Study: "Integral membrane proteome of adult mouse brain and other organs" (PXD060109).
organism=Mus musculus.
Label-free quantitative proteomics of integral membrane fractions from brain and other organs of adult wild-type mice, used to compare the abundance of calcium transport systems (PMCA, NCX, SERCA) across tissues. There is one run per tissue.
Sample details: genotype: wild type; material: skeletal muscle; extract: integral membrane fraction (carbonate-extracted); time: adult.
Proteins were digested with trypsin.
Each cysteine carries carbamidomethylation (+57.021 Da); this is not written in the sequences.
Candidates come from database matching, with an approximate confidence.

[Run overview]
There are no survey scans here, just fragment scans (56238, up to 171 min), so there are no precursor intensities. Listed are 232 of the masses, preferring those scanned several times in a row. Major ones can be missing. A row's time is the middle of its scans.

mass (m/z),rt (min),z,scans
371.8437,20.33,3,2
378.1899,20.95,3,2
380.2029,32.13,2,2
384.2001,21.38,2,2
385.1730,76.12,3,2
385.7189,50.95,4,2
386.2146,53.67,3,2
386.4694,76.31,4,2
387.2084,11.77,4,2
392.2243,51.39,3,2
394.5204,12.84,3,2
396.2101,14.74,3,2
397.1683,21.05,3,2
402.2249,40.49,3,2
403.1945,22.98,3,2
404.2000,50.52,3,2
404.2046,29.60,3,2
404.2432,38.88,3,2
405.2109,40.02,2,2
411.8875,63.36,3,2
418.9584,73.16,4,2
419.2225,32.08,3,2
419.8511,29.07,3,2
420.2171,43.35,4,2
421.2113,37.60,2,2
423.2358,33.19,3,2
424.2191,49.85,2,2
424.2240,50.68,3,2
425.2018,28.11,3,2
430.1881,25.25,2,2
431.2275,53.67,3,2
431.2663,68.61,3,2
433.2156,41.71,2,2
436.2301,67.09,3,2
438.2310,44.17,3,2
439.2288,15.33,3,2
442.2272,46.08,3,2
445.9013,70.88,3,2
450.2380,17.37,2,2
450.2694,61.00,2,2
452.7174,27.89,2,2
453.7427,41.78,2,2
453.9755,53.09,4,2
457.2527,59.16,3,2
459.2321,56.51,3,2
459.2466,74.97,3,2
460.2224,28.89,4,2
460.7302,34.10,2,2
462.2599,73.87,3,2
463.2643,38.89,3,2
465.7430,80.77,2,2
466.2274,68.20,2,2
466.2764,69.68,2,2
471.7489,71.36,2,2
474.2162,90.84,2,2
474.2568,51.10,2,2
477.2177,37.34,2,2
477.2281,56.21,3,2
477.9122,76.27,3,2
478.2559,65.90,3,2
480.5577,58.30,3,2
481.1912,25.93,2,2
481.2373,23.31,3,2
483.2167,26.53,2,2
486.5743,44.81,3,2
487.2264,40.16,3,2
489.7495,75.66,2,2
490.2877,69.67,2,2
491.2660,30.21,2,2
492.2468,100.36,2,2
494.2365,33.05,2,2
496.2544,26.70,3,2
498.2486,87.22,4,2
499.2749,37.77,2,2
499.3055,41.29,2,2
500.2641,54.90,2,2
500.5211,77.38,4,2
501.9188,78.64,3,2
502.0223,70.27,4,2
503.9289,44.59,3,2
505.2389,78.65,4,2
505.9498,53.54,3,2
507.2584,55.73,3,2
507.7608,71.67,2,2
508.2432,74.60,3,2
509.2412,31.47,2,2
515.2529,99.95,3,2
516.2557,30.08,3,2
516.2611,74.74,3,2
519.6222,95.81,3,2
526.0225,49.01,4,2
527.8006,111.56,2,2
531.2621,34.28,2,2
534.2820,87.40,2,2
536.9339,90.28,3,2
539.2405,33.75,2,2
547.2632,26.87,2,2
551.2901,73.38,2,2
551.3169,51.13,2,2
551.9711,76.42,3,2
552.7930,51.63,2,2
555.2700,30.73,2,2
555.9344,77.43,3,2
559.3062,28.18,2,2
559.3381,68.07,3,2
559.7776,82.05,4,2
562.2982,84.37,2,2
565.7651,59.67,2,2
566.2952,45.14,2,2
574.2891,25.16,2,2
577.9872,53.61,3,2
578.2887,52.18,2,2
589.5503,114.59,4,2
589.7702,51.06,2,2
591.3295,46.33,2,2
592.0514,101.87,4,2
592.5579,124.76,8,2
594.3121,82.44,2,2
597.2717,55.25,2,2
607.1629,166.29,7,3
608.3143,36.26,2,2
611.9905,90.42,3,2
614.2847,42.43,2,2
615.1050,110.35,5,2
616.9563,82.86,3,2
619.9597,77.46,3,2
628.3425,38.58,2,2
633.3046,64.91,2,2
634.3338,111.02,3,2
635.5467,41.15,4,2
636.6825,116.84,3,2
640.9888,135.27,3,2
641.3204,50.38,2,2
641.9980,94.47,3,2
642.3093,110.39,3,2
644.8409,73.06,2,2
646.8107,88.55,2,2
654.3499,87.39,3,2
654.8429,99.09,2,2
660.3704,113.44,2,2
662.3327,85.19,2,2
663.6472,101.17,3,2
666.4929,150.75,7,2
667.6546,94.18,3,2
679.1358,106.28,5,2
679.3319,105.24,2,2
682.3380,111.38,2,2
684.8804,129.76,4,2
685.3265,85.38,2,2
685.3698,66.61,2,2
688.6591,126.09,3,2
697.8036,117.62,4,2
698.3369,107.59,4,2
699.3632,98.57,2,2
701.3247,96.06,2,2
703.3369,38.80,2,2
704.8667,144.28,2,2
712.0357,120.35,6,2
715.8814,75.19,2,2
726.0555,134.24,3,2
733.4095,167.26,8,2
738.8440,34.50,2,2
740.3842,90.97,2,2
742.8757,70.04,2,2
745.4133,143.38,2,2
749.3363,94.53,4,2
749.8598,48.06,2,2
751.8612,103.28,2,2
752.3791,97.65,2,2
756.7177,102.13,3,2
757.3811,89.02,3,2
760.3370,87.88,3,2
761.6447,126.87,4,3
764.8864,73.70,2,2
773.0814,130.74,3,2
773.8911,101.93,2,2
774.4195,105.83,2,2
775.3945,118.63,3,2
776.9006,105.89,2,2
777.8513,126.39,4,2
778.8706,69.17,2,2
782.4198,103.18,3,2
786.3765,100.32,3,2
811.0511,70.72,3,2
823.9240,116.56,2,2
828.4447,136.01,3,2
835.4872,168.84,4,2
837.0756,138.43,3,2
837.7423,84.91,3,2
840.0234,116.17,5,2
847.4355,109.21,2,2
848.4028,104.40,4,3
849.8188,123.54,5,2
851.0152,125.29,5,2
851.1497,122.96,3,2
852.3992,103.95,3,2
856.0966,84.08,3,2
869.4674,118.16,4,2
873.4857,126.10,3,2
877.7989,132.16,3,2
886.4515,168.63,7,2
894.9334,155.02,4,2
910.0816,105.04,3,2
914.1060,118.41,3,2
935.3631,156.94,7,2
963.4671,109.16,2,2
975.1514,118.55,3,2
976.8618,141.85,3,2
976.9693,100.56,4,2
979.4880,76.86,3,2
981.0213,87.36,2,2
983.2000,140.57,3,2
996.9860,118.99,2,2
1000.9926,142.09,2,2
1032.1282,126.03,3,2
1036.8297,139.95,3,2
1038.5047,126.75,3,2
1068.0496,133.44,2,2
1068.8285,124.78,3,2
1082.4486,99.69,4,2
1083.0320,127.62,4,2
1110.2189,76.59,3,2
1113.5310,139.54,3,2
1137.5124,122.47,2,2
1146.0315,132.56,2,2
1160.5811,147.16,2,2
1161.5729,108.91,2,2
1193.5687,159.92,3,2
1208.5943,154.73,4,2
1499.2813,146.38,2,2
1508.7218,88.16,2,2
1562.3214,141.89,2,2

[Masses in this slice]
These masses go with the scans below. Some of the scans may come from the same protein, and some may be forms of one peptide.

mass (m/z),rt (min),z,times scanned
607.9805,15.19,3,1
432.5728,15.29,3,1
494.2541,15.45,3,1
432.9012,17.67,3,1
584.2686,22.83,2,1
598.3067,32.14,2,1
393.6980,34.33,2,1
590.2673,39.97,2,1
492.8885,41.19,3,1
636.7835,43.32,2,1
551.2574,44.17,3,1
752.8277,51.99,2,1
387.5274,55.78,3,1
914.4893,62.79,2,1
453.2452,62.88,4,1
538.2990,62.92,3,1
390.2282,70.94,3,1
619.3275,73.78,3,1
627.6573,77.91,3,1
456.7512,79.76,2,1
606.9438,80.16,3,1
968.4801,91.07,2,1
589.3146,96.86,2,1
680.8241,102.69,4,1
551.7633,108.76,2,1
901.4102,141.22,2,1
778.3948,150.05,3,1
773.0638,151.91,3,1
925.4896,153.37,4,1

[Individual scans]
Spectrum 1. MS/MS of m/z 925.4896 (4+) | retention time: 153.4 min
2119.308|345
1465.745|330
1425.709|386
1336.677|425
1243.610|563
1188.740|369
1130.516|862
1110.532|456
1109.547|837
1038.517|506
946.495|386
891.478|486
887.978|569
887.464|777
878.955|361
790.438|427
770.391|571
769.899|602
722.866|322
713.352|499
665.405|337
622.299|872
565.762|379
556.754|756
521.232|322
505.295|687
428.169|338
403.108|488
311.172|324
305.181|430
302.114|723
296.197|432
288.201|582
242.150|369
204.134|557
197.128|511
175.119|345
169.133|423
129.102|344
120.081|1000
Matches:
#1 DGPSAGCTIVTALLSLALGQPVLQNLAM[+15.9949]TGEVSLTGK (confidence 0.90)
Matched peaks: 129.102 -> y(1)-H2O, 204.134 -> y(2), 242.150 -> int ALG, 305.181 -> y(3), 428.169 -> b(5), 505.295 -> y(5), 790.438 -> y(8), 878.955 -> y(17)-NH3++, 887.464 -> y(17)++, 891.478 -> y(9), 1038.517 -> y(10), 1109.547 -> y(11), 1130.516 -> b(12), 1243.610 -> b(13), 1336.677 -> y(13), 1425.709 -> b(15)-H2O

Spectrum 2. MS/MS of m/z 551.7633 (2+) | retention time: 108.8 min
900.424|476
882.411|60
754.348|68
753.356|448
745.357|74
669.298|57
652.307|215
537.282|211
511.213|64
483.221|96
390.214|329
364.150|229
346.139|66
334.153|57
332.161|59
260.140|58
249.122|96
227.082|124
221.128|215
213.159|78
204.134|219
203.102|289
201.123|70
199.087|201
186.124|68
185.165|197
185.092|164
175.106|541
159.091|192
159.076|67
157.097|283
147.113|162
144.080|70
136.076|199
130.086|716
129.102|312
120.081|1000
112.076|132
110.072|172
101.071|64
Matches:
#1 TTFTDFWGK (confidence 0.99)
Matched peaks: 120.081 -> Imm-F, 129.102 -> y(1)-H2O, 130.086 -> y(1)-NH3, 147.113 -> y(1), 159.091 -> Imm-W, 175.106 -> a(2), 185.092 -> b(2)-H2O, 186.124 -> y(2)-H2O, 203.102 -> b(2), 204.134 -> y(2), 221.128 -> int TF-CO, 249.122 -> int TF, 332.161 -> b(3)-H2O, 334.153 -> int FW, 346.139 -> int FTD-H2O, 364.150 -> int FTD, 390.214 -> y(3), 537.282 -> y(4), 652.307 -> y(5), 753.356 -> y(6), 882.411 -> y(7)-H2O, 900.424 -> y(7)

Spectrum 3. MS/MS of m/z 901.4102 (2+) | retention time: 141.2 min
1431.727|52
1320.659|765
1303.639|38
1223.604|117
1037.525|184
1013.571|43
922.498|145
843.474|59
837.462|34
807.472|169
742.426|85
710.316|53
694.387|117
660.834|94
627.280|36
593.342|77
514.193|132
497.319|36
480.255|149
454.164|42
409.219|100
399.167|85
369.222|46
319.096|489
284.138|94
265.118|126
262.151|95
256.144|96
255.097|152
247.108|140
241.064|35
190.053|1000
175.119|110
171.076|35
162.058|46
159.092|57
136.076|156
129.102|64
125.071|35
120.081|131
Matches:
#1 [+42.0106]-M[+15.9949]EYPWDDLTLAFSR (confidence 0.99)
Matched peaks: 120.081 -> Imm-F, 136.076 -> Imm-Y, 159.092 -> Imm-W, 162.058 -> a(1), 175.119 -> y(1), 190.053 -> b(1), 255.097 -> b(2)-CH4SO, 256.144 -> int PW-CO, 262.151 -> y(2), 284.138 -> int PW, 319.096 -> b(2), 399.167 -> int PWD, 409.219 -> y(3), 454.164 -> a(3), 480.255 -> y(4), 514.193 -> int PWDD, 593.342 -> y(5), 627.280 -> int PWDDL, 660.834 -> y(11)++, 694.387 -> y(6), 807.472 -> y(7), 922.498 -> y(8), 1037.525 -> y(9), 1223.604 -> y(10), 1303.639 -> y(11)-NH3, 1320.659 -> y(11)

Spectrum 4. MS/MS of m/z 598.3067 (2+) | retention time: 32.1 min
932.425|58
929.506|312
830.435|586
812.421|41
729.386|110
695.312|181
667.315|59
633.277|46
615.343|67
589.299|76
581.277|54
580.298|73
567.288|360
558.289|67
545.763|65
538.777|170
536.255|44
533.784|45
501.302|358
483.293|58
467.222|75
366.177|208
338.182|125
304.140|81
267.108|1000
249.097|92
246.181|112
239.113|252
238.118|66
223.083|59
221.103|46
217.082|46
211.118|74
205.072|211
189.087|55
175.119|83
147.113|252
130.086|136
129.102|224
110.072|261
Matches:
#1 [+27.9949]-THVTNNPGTVK (confidence 0.85)
Matched peaks: 110.072 -> Imm-H, 129.102 -> y(1)-H2O, 130.086 -> y(1)-NH3, 147.113 -> y(1), 239.113 -> a(2), 246.181 -> y(2), 249.097 -> b(2)-H2O, 267.108 -> b(2), 338.182 -> a(3), 366.177 -> b(3), 467.222 -> b(4), 483.293 -> y(5)-H2O, 501.302 -> y(5), 533.784 -> y(10)++, 589.299 -> prec-H2O++, 615.343 -> y(6), 667.315 -> a(6), 695.312 -> b(6), 729.386 -> y(7), 812.421 -> y(8)-H2O, 830.435 -> y(8), 929.506 -> y(9), 932.425 -> b(9)-H2O

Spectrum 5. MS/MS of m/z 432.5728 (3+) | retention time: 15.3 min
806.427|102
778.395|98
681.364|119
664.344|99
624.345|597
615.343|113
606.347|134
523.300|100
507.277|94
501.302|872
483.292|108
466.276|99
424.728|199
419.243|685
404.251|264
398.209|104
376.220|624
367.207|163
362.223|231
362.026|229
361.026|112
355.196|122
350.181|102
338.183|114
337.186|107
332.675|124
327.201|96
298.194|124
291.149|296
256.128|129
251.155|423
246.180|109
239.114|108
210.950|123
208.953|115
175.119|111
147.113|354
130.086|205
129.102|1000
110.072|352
Compared with scan 4, the neutral mass is about 100.10 Da heavier. Recurring here: that scan's y(1), y(2), y(5) and y(6). Shifted by that mass: scan 4's b(2) to 367.207 (b(3) here), b(3) to 466.276 (b(4) here).
Matches:
#1 KTHVTNNPGTVK (confidence 0.99)
Matched peaks: 110.072 -> Imm-H, 129.102 -> y(1)-H2O, 130.086 -> y(1)-NH3, 147.113 -> y(1), 239.114 -> int TH, 246.180 -> y(2), 251.155 -> y(5)++, 256.128 -> int PGT, 332.675 -> b(6)-NH3++, 338.183 -> int THV, 350.181 -> b(3)-NH3, 355.196 -> int PGTV, 367.207 -> b(3), 398.209 -> b(7)++, 404.251 -> y(4), 466.276 -> b(4), 483.292 -> y(5)-H2O, 501.302 -> y(5), 615.343 -> y(6), 664.344 -> b(6)-NH3, 681.364 -> b(6)

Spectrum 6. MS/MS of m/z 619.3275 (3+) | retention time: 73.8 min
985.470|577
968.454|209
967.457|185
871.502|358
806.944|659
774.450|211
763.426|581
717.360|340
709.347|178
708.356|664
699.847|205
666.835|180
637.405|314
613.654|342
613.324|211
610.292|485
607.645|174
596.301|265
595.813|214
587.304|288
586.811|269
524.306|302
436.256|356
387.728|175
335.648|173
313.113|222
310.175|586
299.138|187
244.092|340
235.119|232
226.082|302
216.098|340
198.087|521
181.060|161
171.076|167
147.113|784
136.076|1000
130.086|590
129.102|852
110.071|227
Matches:
#1 [+27.9949]-NTSSNRPLSPHLTIYK (confidence 0.70)
#2 NT[+27.9949]SSNRPLSPHLTIYK (confidence 0.15)
Same sequence; the site is what is uncertain.
Matched peaks for the first candidate: 110.071 -> Imm-H, 129.102 -> y(1)-H2O, 130.086 -> y(1)-NH3, 136.076 -> Imm-Y, 147.113 -> y(1), 216.098 -> a(2), 226.082 -> b(2)-H2O, 235.119 -> int PH, 244.092 -> b(2), 310.175 -> y(2), 313.113 -> b(3)-H2O, 335.648 -> b(6)-H2O++, 387.728 -> y(6)++, 436.256 -> y(7)++, 524.306 -> y(4), 610.292 -> b(11)++, 613.324 -> prec-H2O+++, 613.654 -> prec-NH3+++, 666.835 -> b(12)++, 708.356 -> b(13)-H2O++, 717.360 -> b(13)++, 763.426 -> y(13)++, 774.450 -> y(6), 806.944 -> y(14)++, 871.502 -> y(7), 967.457 -> b(9)-H2O, 968.454 -> b(9)-H2O 13C, 985.470 -> b(9)

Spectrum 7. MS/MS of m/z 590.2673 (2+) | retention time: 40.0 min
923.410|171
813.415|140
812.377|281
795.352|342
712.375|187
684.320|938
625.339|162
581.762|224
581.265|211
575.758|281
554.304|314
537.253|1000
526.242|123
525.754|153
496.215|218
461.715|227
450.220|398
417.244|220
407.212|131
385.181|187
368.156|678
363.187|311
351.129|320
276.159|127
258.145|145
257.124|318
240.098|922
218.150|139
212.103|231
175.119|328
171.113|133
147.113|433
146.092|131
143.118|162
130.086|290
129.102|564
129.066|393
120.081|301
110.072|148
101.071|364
Matches:
#1 [-17.0265]-QQQQFSSSEK (confidence 0.99)
Matched peaks: 101.071 -> Imm-Q, 120.081 -> Imm-F, 129.102 -> y(1)-H2O, 130.086 -> y(1)-NH3, 147.113 -> y(1), 212.103 -> a(2), 240.098 -> b(2), 257.124 -> int QQ, 258.145 -> y(2)-H2O, 351.129 -> b(3)-NH3, 363.187 -> y(3), 368.156 -> b(3), 385.181 -> int QQQ, 450.220 -> y(4), 461.715 -> y(8)-H2O++, 496.215 -> b(4), 526.242 -> y(9)-NH3++, 537.253 -> y(5), 581.265 -> prec-H2O++, 581.762 -> prec-H2O++ 13C, 684.320 -> y(6), 795.352 -> y(7)-NH3, 812.377 -> y(7), 923.410 -> y(8)-NH3

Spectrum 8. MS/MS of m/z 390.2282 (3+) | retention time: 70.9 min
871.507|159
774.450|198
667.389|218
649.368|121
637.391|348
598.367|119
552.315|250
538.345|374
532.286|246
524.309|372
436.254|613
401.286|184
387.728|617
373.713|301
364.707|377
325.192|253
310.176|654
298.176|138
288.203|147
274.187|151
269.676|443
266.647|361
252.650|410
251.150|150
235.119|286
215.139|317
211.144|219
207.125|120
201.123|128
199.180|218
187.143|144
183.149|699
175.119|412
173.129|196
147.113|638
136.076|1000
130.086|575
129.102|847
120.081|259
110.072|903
Matches:
#1 PLSPHLTIYK (confidence 0.99)
Matched peaks: 110.072 -> Imm-H, 129.102 -> y(1)-H2O, 130.086 -> y(1)-NH3, 136.076 -> Imm-Y, 147.113 -> y(1), 173.129 -> int LS-CO, 183.149 -> a(2), 187.143 -> int LT-CO, 201.123 -> int LS, 207.125 -> int PH-CO, 211.144 -> b(2), 215.139 -> int LT, 235.119 -> int PH, 251.150 -> int HL, 266.647 -> b(5)++, 298.176 -> b(3), 310.176 -> y(2), 364.707 -> b(7)-H2O++, 373.713 -> b(7)++, 387.728 -> y(6)++, 436.254 -> y(7)++, 524.309 -> y(4), 532.286 -> b(5), 637.391 -> y(5), 774.450 -> y(6), 871.507 -> y(7)

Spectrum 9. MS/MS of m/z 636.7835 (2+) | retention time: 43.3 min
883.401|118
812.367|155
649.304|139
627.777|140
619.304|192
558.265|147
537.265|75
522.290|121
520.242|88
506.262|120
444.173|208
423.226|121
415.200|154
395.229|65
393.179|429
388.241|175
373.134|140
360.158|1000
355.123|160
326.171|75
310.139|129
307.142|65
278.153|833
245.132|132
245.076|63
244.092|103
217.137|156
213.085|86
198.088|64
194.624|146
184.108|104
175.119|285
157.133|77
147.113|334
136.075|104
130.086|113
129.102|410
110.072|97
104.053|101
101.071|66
Matches:
#1 [+27.9949]-ESQAYYDGRR (confidence 0.85)
Matched peaks: 101.071 -> Imm-Q, 136.075 -> Imm-Y, 175.119 -> y(1), 245.076 -> b(2), 355.123 -> b(3)-H2O, 373.134 -> b(3), 388.241 -> y(3), 415.200 -> y(6)++, 444.173 -> b(4), 558.265 -> y(9)++, 627.777 -> prec-H2O++, 649.304 -> y(5)-NH3, 812.367 -> y(6)-NH3, 883.401 -> y(7)-NH3

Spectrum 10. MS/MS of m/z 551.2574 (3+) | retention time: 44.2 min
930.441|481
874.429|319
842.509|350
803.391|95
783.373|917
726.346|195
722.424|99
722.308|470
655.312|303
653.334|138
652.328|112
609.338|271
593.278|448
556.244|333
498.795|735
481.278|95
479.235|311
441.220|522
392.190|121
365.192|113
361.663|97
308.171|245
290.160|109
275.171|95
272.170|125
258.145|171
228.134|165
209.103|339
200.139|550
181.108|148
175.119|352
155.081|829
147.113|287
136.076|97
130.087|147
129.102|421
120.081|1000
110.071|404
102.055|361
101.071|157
Matches:
#1 HAVGNNEFGAVDHER (confidence 0.99)
Matched peaks: 102.055 -> Imm-E, 110.071 -> Imm-H, 120.081 -> Imm-F, 175.119 -> y(1), 181.108 -> a(2), 209.103 -> b(2), 228.134 -> int AVG, 290.160 -> b(3)-H2O, 308.171 -> b(3), 361.663 -> b(7)++, 365.192 -> b(4), 392.190 -> y(7)++, 441.220 -> y(3), 479.235 -> b(5), 556.244 -> y(4), 593.278 -> b(6), 655.312 -> y(5), 726.346 -> y(6), 783.373 -> y(7), 930.441 -> y(8)

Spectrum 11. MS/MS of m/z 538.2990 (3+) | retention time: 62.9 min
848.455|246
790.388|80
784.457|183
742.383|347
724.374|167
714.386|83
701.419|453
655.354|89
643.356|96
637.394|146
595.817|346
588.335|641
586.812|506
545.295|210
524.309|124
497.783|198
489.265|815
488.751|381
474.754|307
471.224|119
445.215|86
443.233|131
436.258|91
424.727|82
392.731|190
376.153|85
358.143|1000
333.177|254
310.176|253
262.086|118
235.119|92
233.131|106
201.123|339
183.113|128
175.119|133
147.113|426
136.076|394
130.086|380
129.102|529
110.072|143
Against scan 8, this peptide measures about 444.21 Da heavier. The peaks in common include that scan's y(1), y(2), y(4), y(5) and y(7)++. Shifted by that mass, divided by the ion's charge: that scan's b(2) to 655.354 (b(6) here), b(3) to 742.383 (b(7) here), b(5)++ to 488.751 (b(9)++ here), b(7)++ to 595.817 (b(11)++ here).
Matches:
#1 SSNRPLSPHLTIYK (confidence 0.99)
Matched peaks: 110.072 -> Imm-H, 129.102 -> y(1)-H2O, 130.086 -> y(1)-NH3, 136.076 -> Imm-Y, 147.113 -> y(1), 310.176 -> y(2), 436.258 -> y(7)++, 445.215 -> b(4), 488.751 -> b(9)++, 524.309 -> y(4), 545.295 -> b(10)++, 586.812 -> b(11)-H2O++, 595.817 -> b(11)++, 637.394 -> y(5), 643.356 -> b(12)-H2O++, 655.354 -> b(6), 714.386 -> a(7), 724.374 -> b(7)-H2O, 742.383 -> b(7)

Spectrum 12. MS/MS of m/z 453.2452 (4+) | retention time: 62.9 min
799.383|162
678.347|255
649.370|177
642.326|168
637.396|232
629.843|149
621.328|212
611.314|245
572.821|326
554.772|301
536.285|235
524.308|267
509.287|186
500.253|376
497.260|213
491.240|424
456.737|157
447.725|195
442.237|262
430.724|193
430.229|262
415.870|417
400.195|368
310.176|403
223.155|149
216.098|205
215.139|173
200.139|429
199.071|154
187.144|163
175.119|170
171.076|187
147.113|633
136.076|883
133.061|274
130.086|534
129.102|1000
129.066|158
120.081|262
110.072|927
Matches:
#1 NTSSNRPLS[-18.0106]PHLTIYK (confidence 0.10)
#2 NTSS[-18.0106]NRPLSPHLTIYK (confidence 0.10)
#3 NTS[-18.0106]SNRPLSPHLTIYK (confidence 0.10)
Same sequence; the site is what is uncertain.
Matched peaks for the first candidate: 110.072 -> Imm-H, 129.102 -> y(1)-H2O, 130.086 -> y(1)-NH3, 136.076 -> Imm-Y, 147.113 -> y(1), 199.071 -> b(2)-NH3, 216.098 -> b(2), 310.176 -> y(2), 524.308 -> y(4), 637.396 -> y(5)

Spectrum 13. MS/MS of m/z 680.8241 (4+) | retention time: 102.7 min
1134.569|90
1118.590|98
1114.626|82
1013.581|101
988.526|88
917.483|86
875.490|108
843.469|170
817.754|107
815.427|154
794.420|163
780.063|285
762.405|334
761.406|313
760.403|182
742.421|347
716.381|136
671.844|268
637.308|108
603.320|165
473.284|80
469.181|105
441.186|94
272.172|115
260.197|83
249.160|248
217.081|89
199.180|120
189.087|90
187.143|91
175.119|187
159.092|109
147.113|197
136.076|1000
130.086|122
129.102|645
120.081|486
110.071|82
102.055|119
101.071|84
Matches: not identified

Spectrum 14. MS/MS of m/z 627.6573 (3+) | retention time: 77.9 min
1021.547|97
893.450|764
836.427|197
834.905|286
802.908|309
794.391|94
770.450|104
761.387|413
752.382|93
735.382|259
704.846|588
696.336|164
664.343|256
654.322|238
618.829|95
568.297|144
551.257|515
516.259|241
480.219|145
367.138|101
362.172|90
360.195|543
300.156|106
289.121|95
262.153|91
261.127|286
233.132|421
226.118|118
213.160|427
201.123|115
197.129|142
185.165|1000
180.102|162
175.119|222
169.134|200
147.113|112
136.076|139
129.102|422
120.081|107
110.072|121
Matches:
#1 KASNRSWNNLYCVLR (confidence 0.20)
#2 TN[+0.9840]KKTGQPMINLYTDR (confidence 0.15)
More than one sequence is compatible with the scan.
Matched peaks for the first candidate: 136.076 -> Imm-Y, 175.119 -> y(1), 654.322 -> y(10)-NH3++

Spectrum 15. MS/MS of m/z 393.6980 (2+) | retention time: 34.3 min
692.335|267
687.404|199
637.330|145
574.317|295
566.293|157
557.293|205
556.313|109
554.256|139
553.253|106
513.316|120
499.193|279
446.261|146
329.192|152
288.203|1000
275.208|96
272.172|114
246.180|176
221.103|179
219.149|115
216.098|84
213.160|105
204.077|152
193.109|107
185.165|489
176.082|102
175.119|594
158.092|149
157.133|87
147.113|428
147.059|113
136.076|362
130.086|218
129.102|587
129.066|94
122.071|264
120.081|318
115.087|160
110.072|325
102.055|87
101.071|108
Matches: none found

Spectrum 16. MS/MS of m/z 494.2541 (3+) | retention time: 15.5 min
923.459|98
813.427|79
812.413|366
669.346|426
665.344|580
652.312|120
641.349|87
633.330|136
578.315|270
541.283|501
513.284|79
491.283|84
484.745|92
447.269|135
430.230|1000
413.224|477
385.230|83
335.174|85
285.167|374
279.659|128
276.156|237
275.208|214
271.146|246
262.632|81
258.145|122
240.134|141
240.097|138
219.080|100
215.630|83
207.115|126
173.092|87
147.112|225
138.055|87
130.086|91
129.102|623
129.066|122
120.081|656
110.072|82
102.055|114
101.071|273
Matches:
#1 RQQQQFSSSEKK (confidence 0.99)
Matched peaks: 101.071 -> Imm-Q, 102.055 -> Imm-E, 120.081 -> Imm-F, 129.102 -> y(1)-H2O, 130.086 -> y(1)-NH3, 147.112 -> y(1), 207.115 -> b(3)++, 240.134 -> int EK-H2O, 258.145 -> int EK, 262.632 -> b(4)-NH3++, 271.146 -> b(4)++, 275.208 -> y(2), 285.167 -> b(2), 335.174 -> b(5)++, 385.230 -> a(3), 413.224 -> b(3), 491.283 -> y(4), 513.284 -> a(4), 541.283 -> b(4), 578.315 -> y(5), 641.349 -> a(5), 652.312 -> b(5)-NH3, 665.344 -> y(6), 669.346 -> b(5), 812.413 -> y(7)

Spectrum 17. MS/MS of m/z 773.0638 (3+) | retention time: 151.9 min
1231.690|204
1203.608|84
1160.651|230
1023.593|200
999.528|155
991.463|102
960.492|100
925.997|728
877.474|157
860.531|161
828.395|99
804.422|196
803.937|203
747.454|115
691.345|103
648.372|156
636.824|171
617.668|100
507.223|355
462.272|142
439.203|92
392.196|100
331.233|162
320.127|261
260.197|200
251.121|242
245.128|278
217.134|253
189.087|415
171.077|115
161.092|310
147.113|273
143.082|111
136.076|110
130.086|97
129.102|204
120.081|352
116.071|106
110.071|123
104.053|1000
Matches:
#1 TSMFPFFDIAHYLVSVMALK (confidence 0.99)
Matched peaks: 104.053 -> Imm-M, 110.071 -> Imm-H, 120.081 -> Imm-F, 129.102 -> y(1)-H2O, 130.086 -> y(1)-NH3, 136.076 -> Imm-Y, 147.113 -> y(1), 161.092 -> a(2), 171.077 -> b(2)-H2O, 189.087 -> b(2), 217.134 -> int FP-CO, 245.128 -> int FP, 260.197 -> y(2), 320.127 -> b(3), 331.233 -> y(3), 392.196 -> int FPF, 462.272 -> y(4), 507.223 -> int PFFD, 648.372 -> y(6), 691.345 -> int PFFDIA, 803.937 -> y(14)++, 860.531 -> y(8), 877.474 -> y(15)++, 925.997 -> y(16)++, 999.528 -> y(17)++, 1023.593 -> y(9), 1160.651 -> y(10), 1231.690 -> y(11)

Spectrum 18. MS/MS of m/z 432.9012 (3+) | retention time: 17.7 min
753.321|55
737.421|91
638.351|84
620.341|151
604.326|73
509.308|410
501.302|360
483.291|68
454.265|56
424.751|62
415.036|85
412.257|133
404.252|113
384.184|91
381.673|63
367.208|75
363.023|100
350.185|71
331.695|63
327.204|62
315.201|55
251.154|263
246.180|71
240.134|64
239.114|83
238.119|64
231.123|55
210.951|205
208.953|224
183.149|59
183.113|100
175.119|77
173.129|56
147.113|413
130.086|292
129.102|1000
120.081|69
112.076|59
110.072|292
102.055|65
Relative to scan 5, the neutral mass is about 0.99 Da heavier. Shared peaks include that scan's b(3), y(1), y(2), y(4), y(5) and y(5)++.
Matches:
#1 KTHVTNN[+0.9840]PGTVK (confidence 0.50)
#2 KTHVTN[+0.9840]NPGTVK (confidence 0.35)
Same sequence; the site is what is uncertain.
Matched peaks for the first candidate: 110.072 -> Imm-H, 129.102 -> y(1)-H2O, 130.086 -> y(1)-NH3, 147.113 -> y(1), 246.180 -> y(2), 251.154 -> y(5)++, 350.185 -> b(3)-NH3, 367.208 -> b(3), 404.252 -> y(4), 483.291 -> y(5)-H2O, 501.302 -> y(5)

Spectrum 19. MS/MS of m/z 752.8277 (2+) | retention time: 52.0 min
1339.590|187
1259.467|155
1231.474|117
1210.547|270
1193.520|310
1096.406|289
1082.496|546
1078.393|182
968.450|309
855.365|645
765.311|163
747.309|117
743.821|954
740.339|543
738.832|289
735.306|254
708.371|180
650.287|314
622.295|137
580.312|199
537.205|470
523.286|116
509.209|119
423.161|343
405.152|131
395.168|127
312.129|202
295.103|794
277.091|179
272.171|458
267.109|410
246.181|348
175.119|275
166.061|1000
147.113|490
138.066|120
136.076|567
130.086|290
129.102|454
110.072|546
Matches:
#1 [+27.9949]-HEQNIDCGGGYVK (confidence 0.90)
Matched peaks: 110.072 -> Imm-H, 129.102 -> y(1)-H2O, 130.086 -> y(1)-NH3, 136.076 -> Imm-Y, 138.066 -> a(1), 147.113 -> y(1), 166.061 -> b(1), 246.181 -> y(2), 267.109 -> a(2), 277.091 -> b(2)-H2O, 295.103 -> b(2), 395.168 -> a(3), 405.152 -> b(3)-H2O, 423.161 -> b(3), 509.209 -> a(4), 523.286 -> y(5), 537.205 -> b(4), 580.312 -> y(6), 622.295 -> a(5), 650.287 -> b(5), 740.339 -> y(7), 743.821 -> prec-H2O++, 747.309 -> b(6)-H2O, 765.311 -> b(6), 855.365 -> y(8), 968.450 -> y(9), 1078.393 -> b(10)-H2O, 1082.496 -> y(10), 1096.406 -> b(10), 1193.520 -> y(11)-NH3, 1210.547 -> y(11), 1231.474 -> a(11), 1259.467 -> b(11), 1339.590 -> y(12)

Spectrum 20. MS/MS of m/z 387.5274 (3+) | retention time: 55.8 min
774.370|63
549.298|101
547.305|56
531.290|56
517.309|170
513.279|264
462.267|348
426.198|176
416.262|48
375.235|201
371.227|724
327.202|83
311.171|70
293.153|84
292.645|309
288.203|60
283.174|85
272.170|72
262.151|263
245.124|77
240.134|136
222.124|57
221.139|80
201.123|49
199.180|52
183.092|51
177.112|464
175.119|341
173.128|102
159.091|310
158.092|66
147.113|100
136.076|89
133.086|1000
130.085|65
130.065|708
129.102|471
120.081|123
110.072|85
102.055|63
Matches: unknown

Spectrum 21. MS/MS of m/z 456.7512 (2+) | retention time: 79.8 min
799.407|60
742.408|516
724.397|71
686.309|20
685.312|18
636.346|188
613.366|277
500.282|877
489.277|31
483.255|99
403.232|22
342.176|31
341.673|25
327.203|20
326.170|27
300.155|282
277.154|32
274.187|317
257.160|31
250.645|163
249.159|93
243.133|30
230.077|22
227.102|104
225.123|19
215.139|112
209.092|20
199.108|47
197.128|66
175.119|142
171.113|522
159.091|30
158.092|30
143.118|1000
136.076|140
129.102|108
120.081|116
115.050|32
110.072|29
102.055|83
Matches:
#1 LYFNSLR (confidence 0.80)
Matched peaks: 120.081 -> Imm-F, 136.076 -> Imm-Y, 158.092 -> y(1)-NH3, 175.119 -> y(1), 249.159 -> a(2), 277.154 -> b(2), 489.277 -> y(4), 636.346 -> y(5), 799.407 -> y(6)

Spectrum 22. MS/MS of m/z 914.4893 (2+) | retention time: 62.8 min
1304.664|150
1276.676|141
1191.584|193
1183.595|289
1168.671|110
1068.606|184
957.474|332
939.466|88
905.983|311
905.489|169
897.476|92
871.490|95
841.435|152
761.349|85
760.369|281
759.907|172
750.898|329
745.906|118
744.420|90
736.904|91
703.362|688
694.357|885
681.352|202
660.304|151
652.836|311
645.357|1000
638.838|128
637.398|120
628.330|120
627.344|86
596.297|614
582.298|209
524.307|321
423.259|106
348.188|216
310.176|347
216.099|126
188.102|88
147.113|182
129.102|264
Against scan 11, this peptide measures about 215.09 Da heavier. Recurring here: scan 11's y(1), y(2) and y(4). Shifted by that mass, divided by the ion's charge: scan 11's b(4) to 660.304 (b(6) here), b(7) to 957.474 (b(9) here), b(9)++ to 596.297 (b(11)++ here), b(10)++ to 652.836 (b(12)++ here), b(11)++ to 703.362 (b(13)++ here).
Matches:
#1 NTSSNRPLSPHLTIYK (confidence 0.99)
Matched peaks: 129.102 -> y(1)-H2O, 147.113 -> y(1), 188.102 -> a(2), 216.099 -> b(2), 310.176 -> y(2), 423.259 -> y(3), 524.307 -> y(4), 596.297 -> b(11)++, 652.836 -> b(12)++, 660.304 -> b(6), 694.357 -> b(13)-H2O++, 703.362 -> b(13)++, 750.898 -> b(14)-H2O++, 759.907 -> b(14)++, 841.435 -> b(15)++, 905.489 -> prec-H2O++, 905.983 -> prec-NH3++, 939.466 -> b(9)-H2O, 957.474 -> b(9), 1168.671 -> y(10), 1191.584 -> b(11), 1276.676 -> a(12), 1304.664 -> b(12)

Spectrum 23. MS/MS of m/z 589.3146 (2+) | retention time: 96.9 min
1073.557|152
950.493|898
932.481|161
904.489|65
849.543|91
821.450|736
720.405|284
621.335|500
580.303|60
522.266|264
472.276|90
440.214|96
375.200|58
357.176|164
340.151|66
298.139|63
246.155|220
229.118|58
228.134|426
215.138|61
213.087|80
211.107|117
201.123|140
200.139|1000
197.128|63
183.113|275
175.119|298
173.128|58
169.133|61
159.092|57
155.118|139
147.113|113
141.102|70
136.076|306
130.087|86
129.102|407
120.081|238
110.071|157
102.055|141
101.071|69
Matches:
#1 NLETVVFEAR (confidence 0.99)
Matched peaks: 102.055 -> Imm-E, 120.081 -> Imm-F, 173.128 -> int TV-CO, 175.119 -> y(1), 183.113 -> int TV-H2O, 200.139 -> a(2), 201.123 -> int TV, 211.107 -> b(2)-NH3, 228.134 -> b(2), 246.155 -> y(2), 340.151 -> b(3)-NH3, 357.176 -> b(3), 375.200 -> y(3), 440.214 -> b(4)-H2O, 522.266 -> y(4), 580.303 -> prec-H2O++, 621.335 -> y(5), 720.405 -> y(6), 821.450 -> y(7), 950.493 -> y(8)

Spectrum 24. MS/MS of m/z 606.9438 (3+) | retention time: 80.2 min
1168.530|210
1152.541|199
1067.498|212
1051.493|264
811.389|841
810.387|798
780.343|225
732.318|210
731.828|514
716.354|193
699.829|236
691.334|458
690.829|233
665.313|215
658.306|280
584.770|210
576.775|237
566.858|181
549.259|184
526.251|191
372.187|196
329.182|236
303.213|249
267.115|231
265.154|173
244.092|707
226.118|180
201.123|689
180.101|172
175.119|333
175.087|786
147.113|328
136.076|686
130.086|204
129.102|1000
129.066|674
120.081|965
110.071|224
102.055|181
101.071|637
Matches: no confident match

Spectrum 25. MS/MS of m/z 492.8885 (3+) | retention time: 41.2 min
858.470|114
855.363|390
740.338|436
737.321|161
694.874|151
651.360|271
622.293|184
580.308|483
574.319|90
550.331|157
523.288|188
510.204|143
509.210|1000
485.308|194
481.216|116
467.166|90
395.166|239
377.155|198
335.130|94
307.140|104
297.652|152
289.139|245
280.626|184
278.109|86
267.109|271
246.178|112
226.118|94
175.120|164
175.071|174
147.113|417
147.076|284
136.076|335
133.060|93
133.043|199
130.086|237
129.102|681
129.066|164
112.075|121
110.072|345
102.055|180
Relative to scan 19, the neutral mass is about 28.00 Da lighter. The peaks in common include that scan's y(1), y(2), y(5), y(6), y(7) and y(8). Moved by the same mass: scan 19's b(2) to 267.109, b(3) to 395.166, b(4) to 509.210, b(5) to 622.293, b(6) to 737.321.
Matches:
#1 HEQNIDCGGGYVK (confidence 0.99)
Matched peaks: 102.055 -> Imm-E, 110.072 -> Imm-H, 129.102 -> y(1)-H2O, 130.086 -> y(1)-NH3, 133.043 -> Imm-C(cam), 136.076 -> Imm-Y, 147.113 -> y(1), 246.178 -> y(2), 267.109 -> b(2), 377.155 -> b(3)-H2O, 395.166 -> b(3), 481.216 -> a(4), 509.210 -> b(4), 523.288 -> y(5), 580.308 -> y(6), 622.293 -> b(5), 737.321 -> b(6), 740.338 -> y(7), 855.363 -> y(8)

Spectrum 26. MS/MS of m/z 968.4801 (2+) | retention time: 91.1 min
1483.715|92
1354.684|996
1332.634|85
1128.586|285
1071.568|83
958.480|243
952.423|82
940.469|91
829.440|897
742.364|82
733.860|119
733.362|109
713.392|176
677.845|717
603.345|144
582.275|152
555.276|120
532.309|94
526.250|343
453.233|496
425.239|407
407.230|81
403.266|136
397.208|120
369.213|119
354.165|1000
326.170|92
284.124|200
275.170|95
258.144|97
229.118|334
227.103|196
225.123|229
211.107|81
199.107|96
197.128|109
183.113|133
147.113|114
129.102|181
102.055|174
Matches:
#1 [-17.0265]-QLEVEPEGLEPEAEKQK (confidence 0.99)
Matched peaks: 102.055 -> Imm-E, 129.102 -> y(1)-H2O, 147.113 -> y(1), 197.128 -> a(2), 199.107 -> int EP-CO, 211.107 -> int EV-H2O, 225.123 -> b(2), 227.103 -> int EP, 229.118 -> int EV, 258.144 -> y(2)-NH3, 275.170 -> y(2), 284.124 -> int PEG, 326.170 -> a(3), 354.165 -> b(3), 397.208 -> int PEGL, 403.266 -> y(3), 425.239 -> a(4), 453.233 -> b(4), 526.250 -> int PEGLE, 532.309 -> y(4), 555.276 -> int PEAEK, 582.275 -> b(5), 603.345 -> y(5), 677.845 -> y(12)++, 733.362 -> y(13)-H2O++, 733.860 -> y(13)-NH3++, 742.364 -> y(13)++, 829.440 -> y(7), 940.469 -> y(8)-H2O, 958.480 -> y(8), 1071.568 -> y(9), 1128.586 -> y(10), 1354.684 -> y(12), 1483.715 -> y(13)

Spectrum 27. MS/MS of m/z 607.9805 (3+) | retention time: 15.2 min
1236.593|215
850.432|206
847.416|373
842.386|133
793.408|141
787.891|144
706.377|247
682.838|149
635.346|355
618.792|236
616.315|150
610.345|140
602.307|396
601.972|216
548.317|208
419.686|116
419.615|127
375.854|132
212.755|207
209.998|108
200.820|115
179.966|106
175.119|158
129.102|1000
Matches:
#1 KTEVKPSSN[+0.9840]GSASSASKR (confidence 0.90)
Matched peaks: 175.119 -> y(1), 548.317 -> y(5), 601.972 -> prec-H2O+++, 602.307 -> prec-NH3+++, 618.792 -> y(13)++, 635.346 -> y(6), 682.838 -> y(14)++, 706.377 -> y(7), 787.891 -> y(16)-H2O++, 793.408 -> y(8), 847.416 -> y(17)++, 850.432 -> y(9), 1236.593 -> y(13)

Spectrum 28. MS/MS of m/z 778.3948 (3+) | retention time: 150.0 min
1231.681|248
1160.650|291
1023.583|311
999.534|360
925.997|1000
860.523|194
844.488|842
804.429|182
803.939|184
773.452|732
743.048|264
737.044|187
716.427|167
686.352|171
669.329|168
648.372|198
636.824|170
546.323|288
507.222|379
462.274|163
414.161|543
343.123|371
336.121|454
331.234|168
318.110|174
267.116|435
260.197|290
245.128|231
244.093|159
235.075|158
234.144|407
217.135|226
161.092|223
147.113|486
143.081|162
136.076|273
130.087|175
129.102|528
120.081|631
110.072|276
Against scan 17, the neutral mass is about 15.99 Da heavier. Shared peaks include that scan's y(6), y(8), y(9), y(10), y(11), y(14)++, y(16)++ and y(17)++. Shifted by that mass: scan 17's b(3) to 336.121.
Matches:
#1 TSM[+15.9949]FPFFDIAHYLVSVMALK (confidence 0.99)
Matched peaks: 110.072 -> Imm-H, 120.081 -> Imm-F, 129.102 -> y(1)-H2O, 130.087 -> y(1)-NH3, 136.076 -> Imm-Y, 147.113 -> y(1), 161.092 -> a(2), 217.135 -> int FP-CO, 235.075 -> int SM[+15.9949], 245.128 -> int FP, 260.197 -> y(2), 318.110 -> b(3)-H2O, 331.234 -> y(3), 336.121 -> b(3), 462.274 -> y(4), 507.222 -> int PFFD, 648.372 -> y(6), 803.939 -> y(14)++, 860.523 -> y(8), 925.997 -> y(16)++, 999.534 -> y(17)++, 1023.583 -> y(9), 1160.650 -> y(10), 1231.681 -> y(11)

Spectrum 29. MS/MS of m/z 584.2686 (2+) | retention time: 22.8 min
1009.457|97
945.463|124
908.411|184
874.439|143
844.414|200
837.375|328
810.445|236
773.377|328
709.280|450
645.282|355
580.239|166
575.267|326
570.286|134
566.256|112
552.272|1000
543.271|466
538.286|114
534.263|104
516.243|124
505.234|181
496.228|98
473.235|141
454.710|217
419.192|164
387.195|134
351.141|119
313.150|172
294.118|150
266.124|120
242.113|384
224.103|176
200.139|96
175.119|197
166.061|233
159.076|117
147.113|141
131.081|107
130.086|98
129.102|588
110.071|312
Matches:
#1 GTTAKEEM[+15.9949]ER (confidence 0.99)
Matched peaks: 131.081 -> a(2), 159.076 -> b(2), 175.119 -> y(1), 242.113 -> b(3)-H2O, 313.150 -> b(4)-H2O, 387.195 -> y(3)-CH4SO, 419.192 -> y(6)++, 454.710 -> y(7)++, 473.235 -> y(8)-CH4SO++, 496.228 -> y(8)-H2O++, 505.234 -> y(8)++, 516.243 -> y(4)-CH4SO, 552.272 -> prec-CH4SO++, 570.286 -> b(6)-H2O, 575.267 -> prec-H2O++, 580.239 -> y(4), 645.282 -> y(5)-CH4SO, 709.280 -> y(5), 773.377 -> y(6)-CH4SO, 837.375 -> y(6), 844.414 -> y(7)-CH4SO, 908.411 -> y(7), 945.463 -> y(8)-CH4SO, 1009.457 -> y(8)

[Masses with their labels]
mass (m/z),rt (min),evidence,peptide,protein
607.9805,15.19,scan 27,KTEVKPSSN[+0.9840]GSASSASKR,Tmem38b
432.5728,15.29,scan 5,KTHVTNNPGTVK,Pdlim5
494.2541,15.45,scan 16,RQQQQFSSSEKK,Tmem38b
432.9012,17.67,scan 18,KTHVTNN[+0.9840]PGTVK (site uncertain),Pdlim5
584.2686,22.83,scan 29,GTTAKEEM[+15.9949]ER,Sdhc
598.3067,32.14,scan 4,[+27.9949]-THVTNNPGTVK,Pdlim5
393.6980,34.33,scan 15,unassigned,-
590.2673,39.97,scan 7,[-17.0265]-QQQQFSSSEK,Tmem38b
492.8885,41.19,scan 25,HEQNIDCGGGYVK,Calr
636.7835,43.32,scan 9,[+27.9949]-ESQAYYDGRR,Prnp
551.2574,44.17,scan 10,HAVGNNEFGAVDHER,Pdp1
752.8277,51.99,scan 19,[+27.9949]-HEQNIDCGGGYVK,Calr
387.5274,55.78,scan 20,unassigned,-
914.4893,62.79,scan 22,NTSSNRPLSPHLTIYK,Sdhc
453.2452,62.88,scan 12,NTSSNRPLS[-18.0106]PHLTIYK (only a guess),"Sdhc, if the peptide is right"
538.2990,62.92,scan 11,SSNRPLSPHLTIYK,Sdhc
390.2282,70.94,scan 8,PLSPHLTIYK,Sdhc
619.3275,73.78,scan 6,[+27.9949]-NTSSNRPLSPHLTIYK (site uncertain),Sdhc
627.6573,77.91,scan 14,KASNRSWNNLYCVLR (only a guess),-
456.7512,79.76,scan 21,LYFNSLR (uncertain),"Pdp1, if the peptide is right"
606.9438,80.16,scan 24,unassigned,-
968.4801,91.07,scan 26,[-17.0265]-QLEVEPEGLEPEAEKQK,Lonp1
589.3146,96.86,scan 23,NLETVVFEAR,Pla2g4e
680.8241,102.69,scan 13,unassigned,-
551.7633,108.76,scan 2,TTFTDFWGK,Pla2g4e
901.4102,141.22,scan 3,[+42.0106]-M[+15.9949]EYPWDDLTLAFSR,Tmem38b
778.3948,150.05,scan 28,TSM[+15.9949]FPFFDIAHYLVSVMALK,Tmem38b
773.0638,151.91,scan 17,TSMFPFFDIAHYLVSVMALK,Tmem38b
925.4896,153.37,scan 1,DGPSAGCTIVTALLSLALGQPVLQNLAM[+15.9949]TGEVSLTGK,Lonp1

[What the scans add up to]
- Scans 1 and 26: 2 peptides of Lon protease homolog, mitochondrial (Lonp1, Q8CGK3). These scans cover residues 207-223 and 841-877 of its 949 residues.
- Scans 2 and 23: 2 peptides of Cytosolic phospholipase A2 epsilon (Pla2g4e, Q50L42). These scans cover residues 439-448 and 481-489 of its 875 residues.
- Scans 3, 7, 16, 17, 27 and 28: 5 peptides of Trimeric intracellular cation channel type B (Tmem38b, Q9DAV9). These scans cover residues 1-34 and 248-276 of its 292 residues.
- Scans 4, 5 and 18: 2 peptides of PDZ and LIM domain 5 (Pdlim5, Q9CRA2). These scans cover residues 98-109 of its 214 residues.
- Scans 6, 8, 11, 22 and 29: 4 peptides of Succinate dehydrogenase cytochrome b560 subunit, mitochondrial (Sdhc, Q9CZB0). These scans cover residues 31-40 and 45-60 of its 169 residues. Scan 12 may belong here too.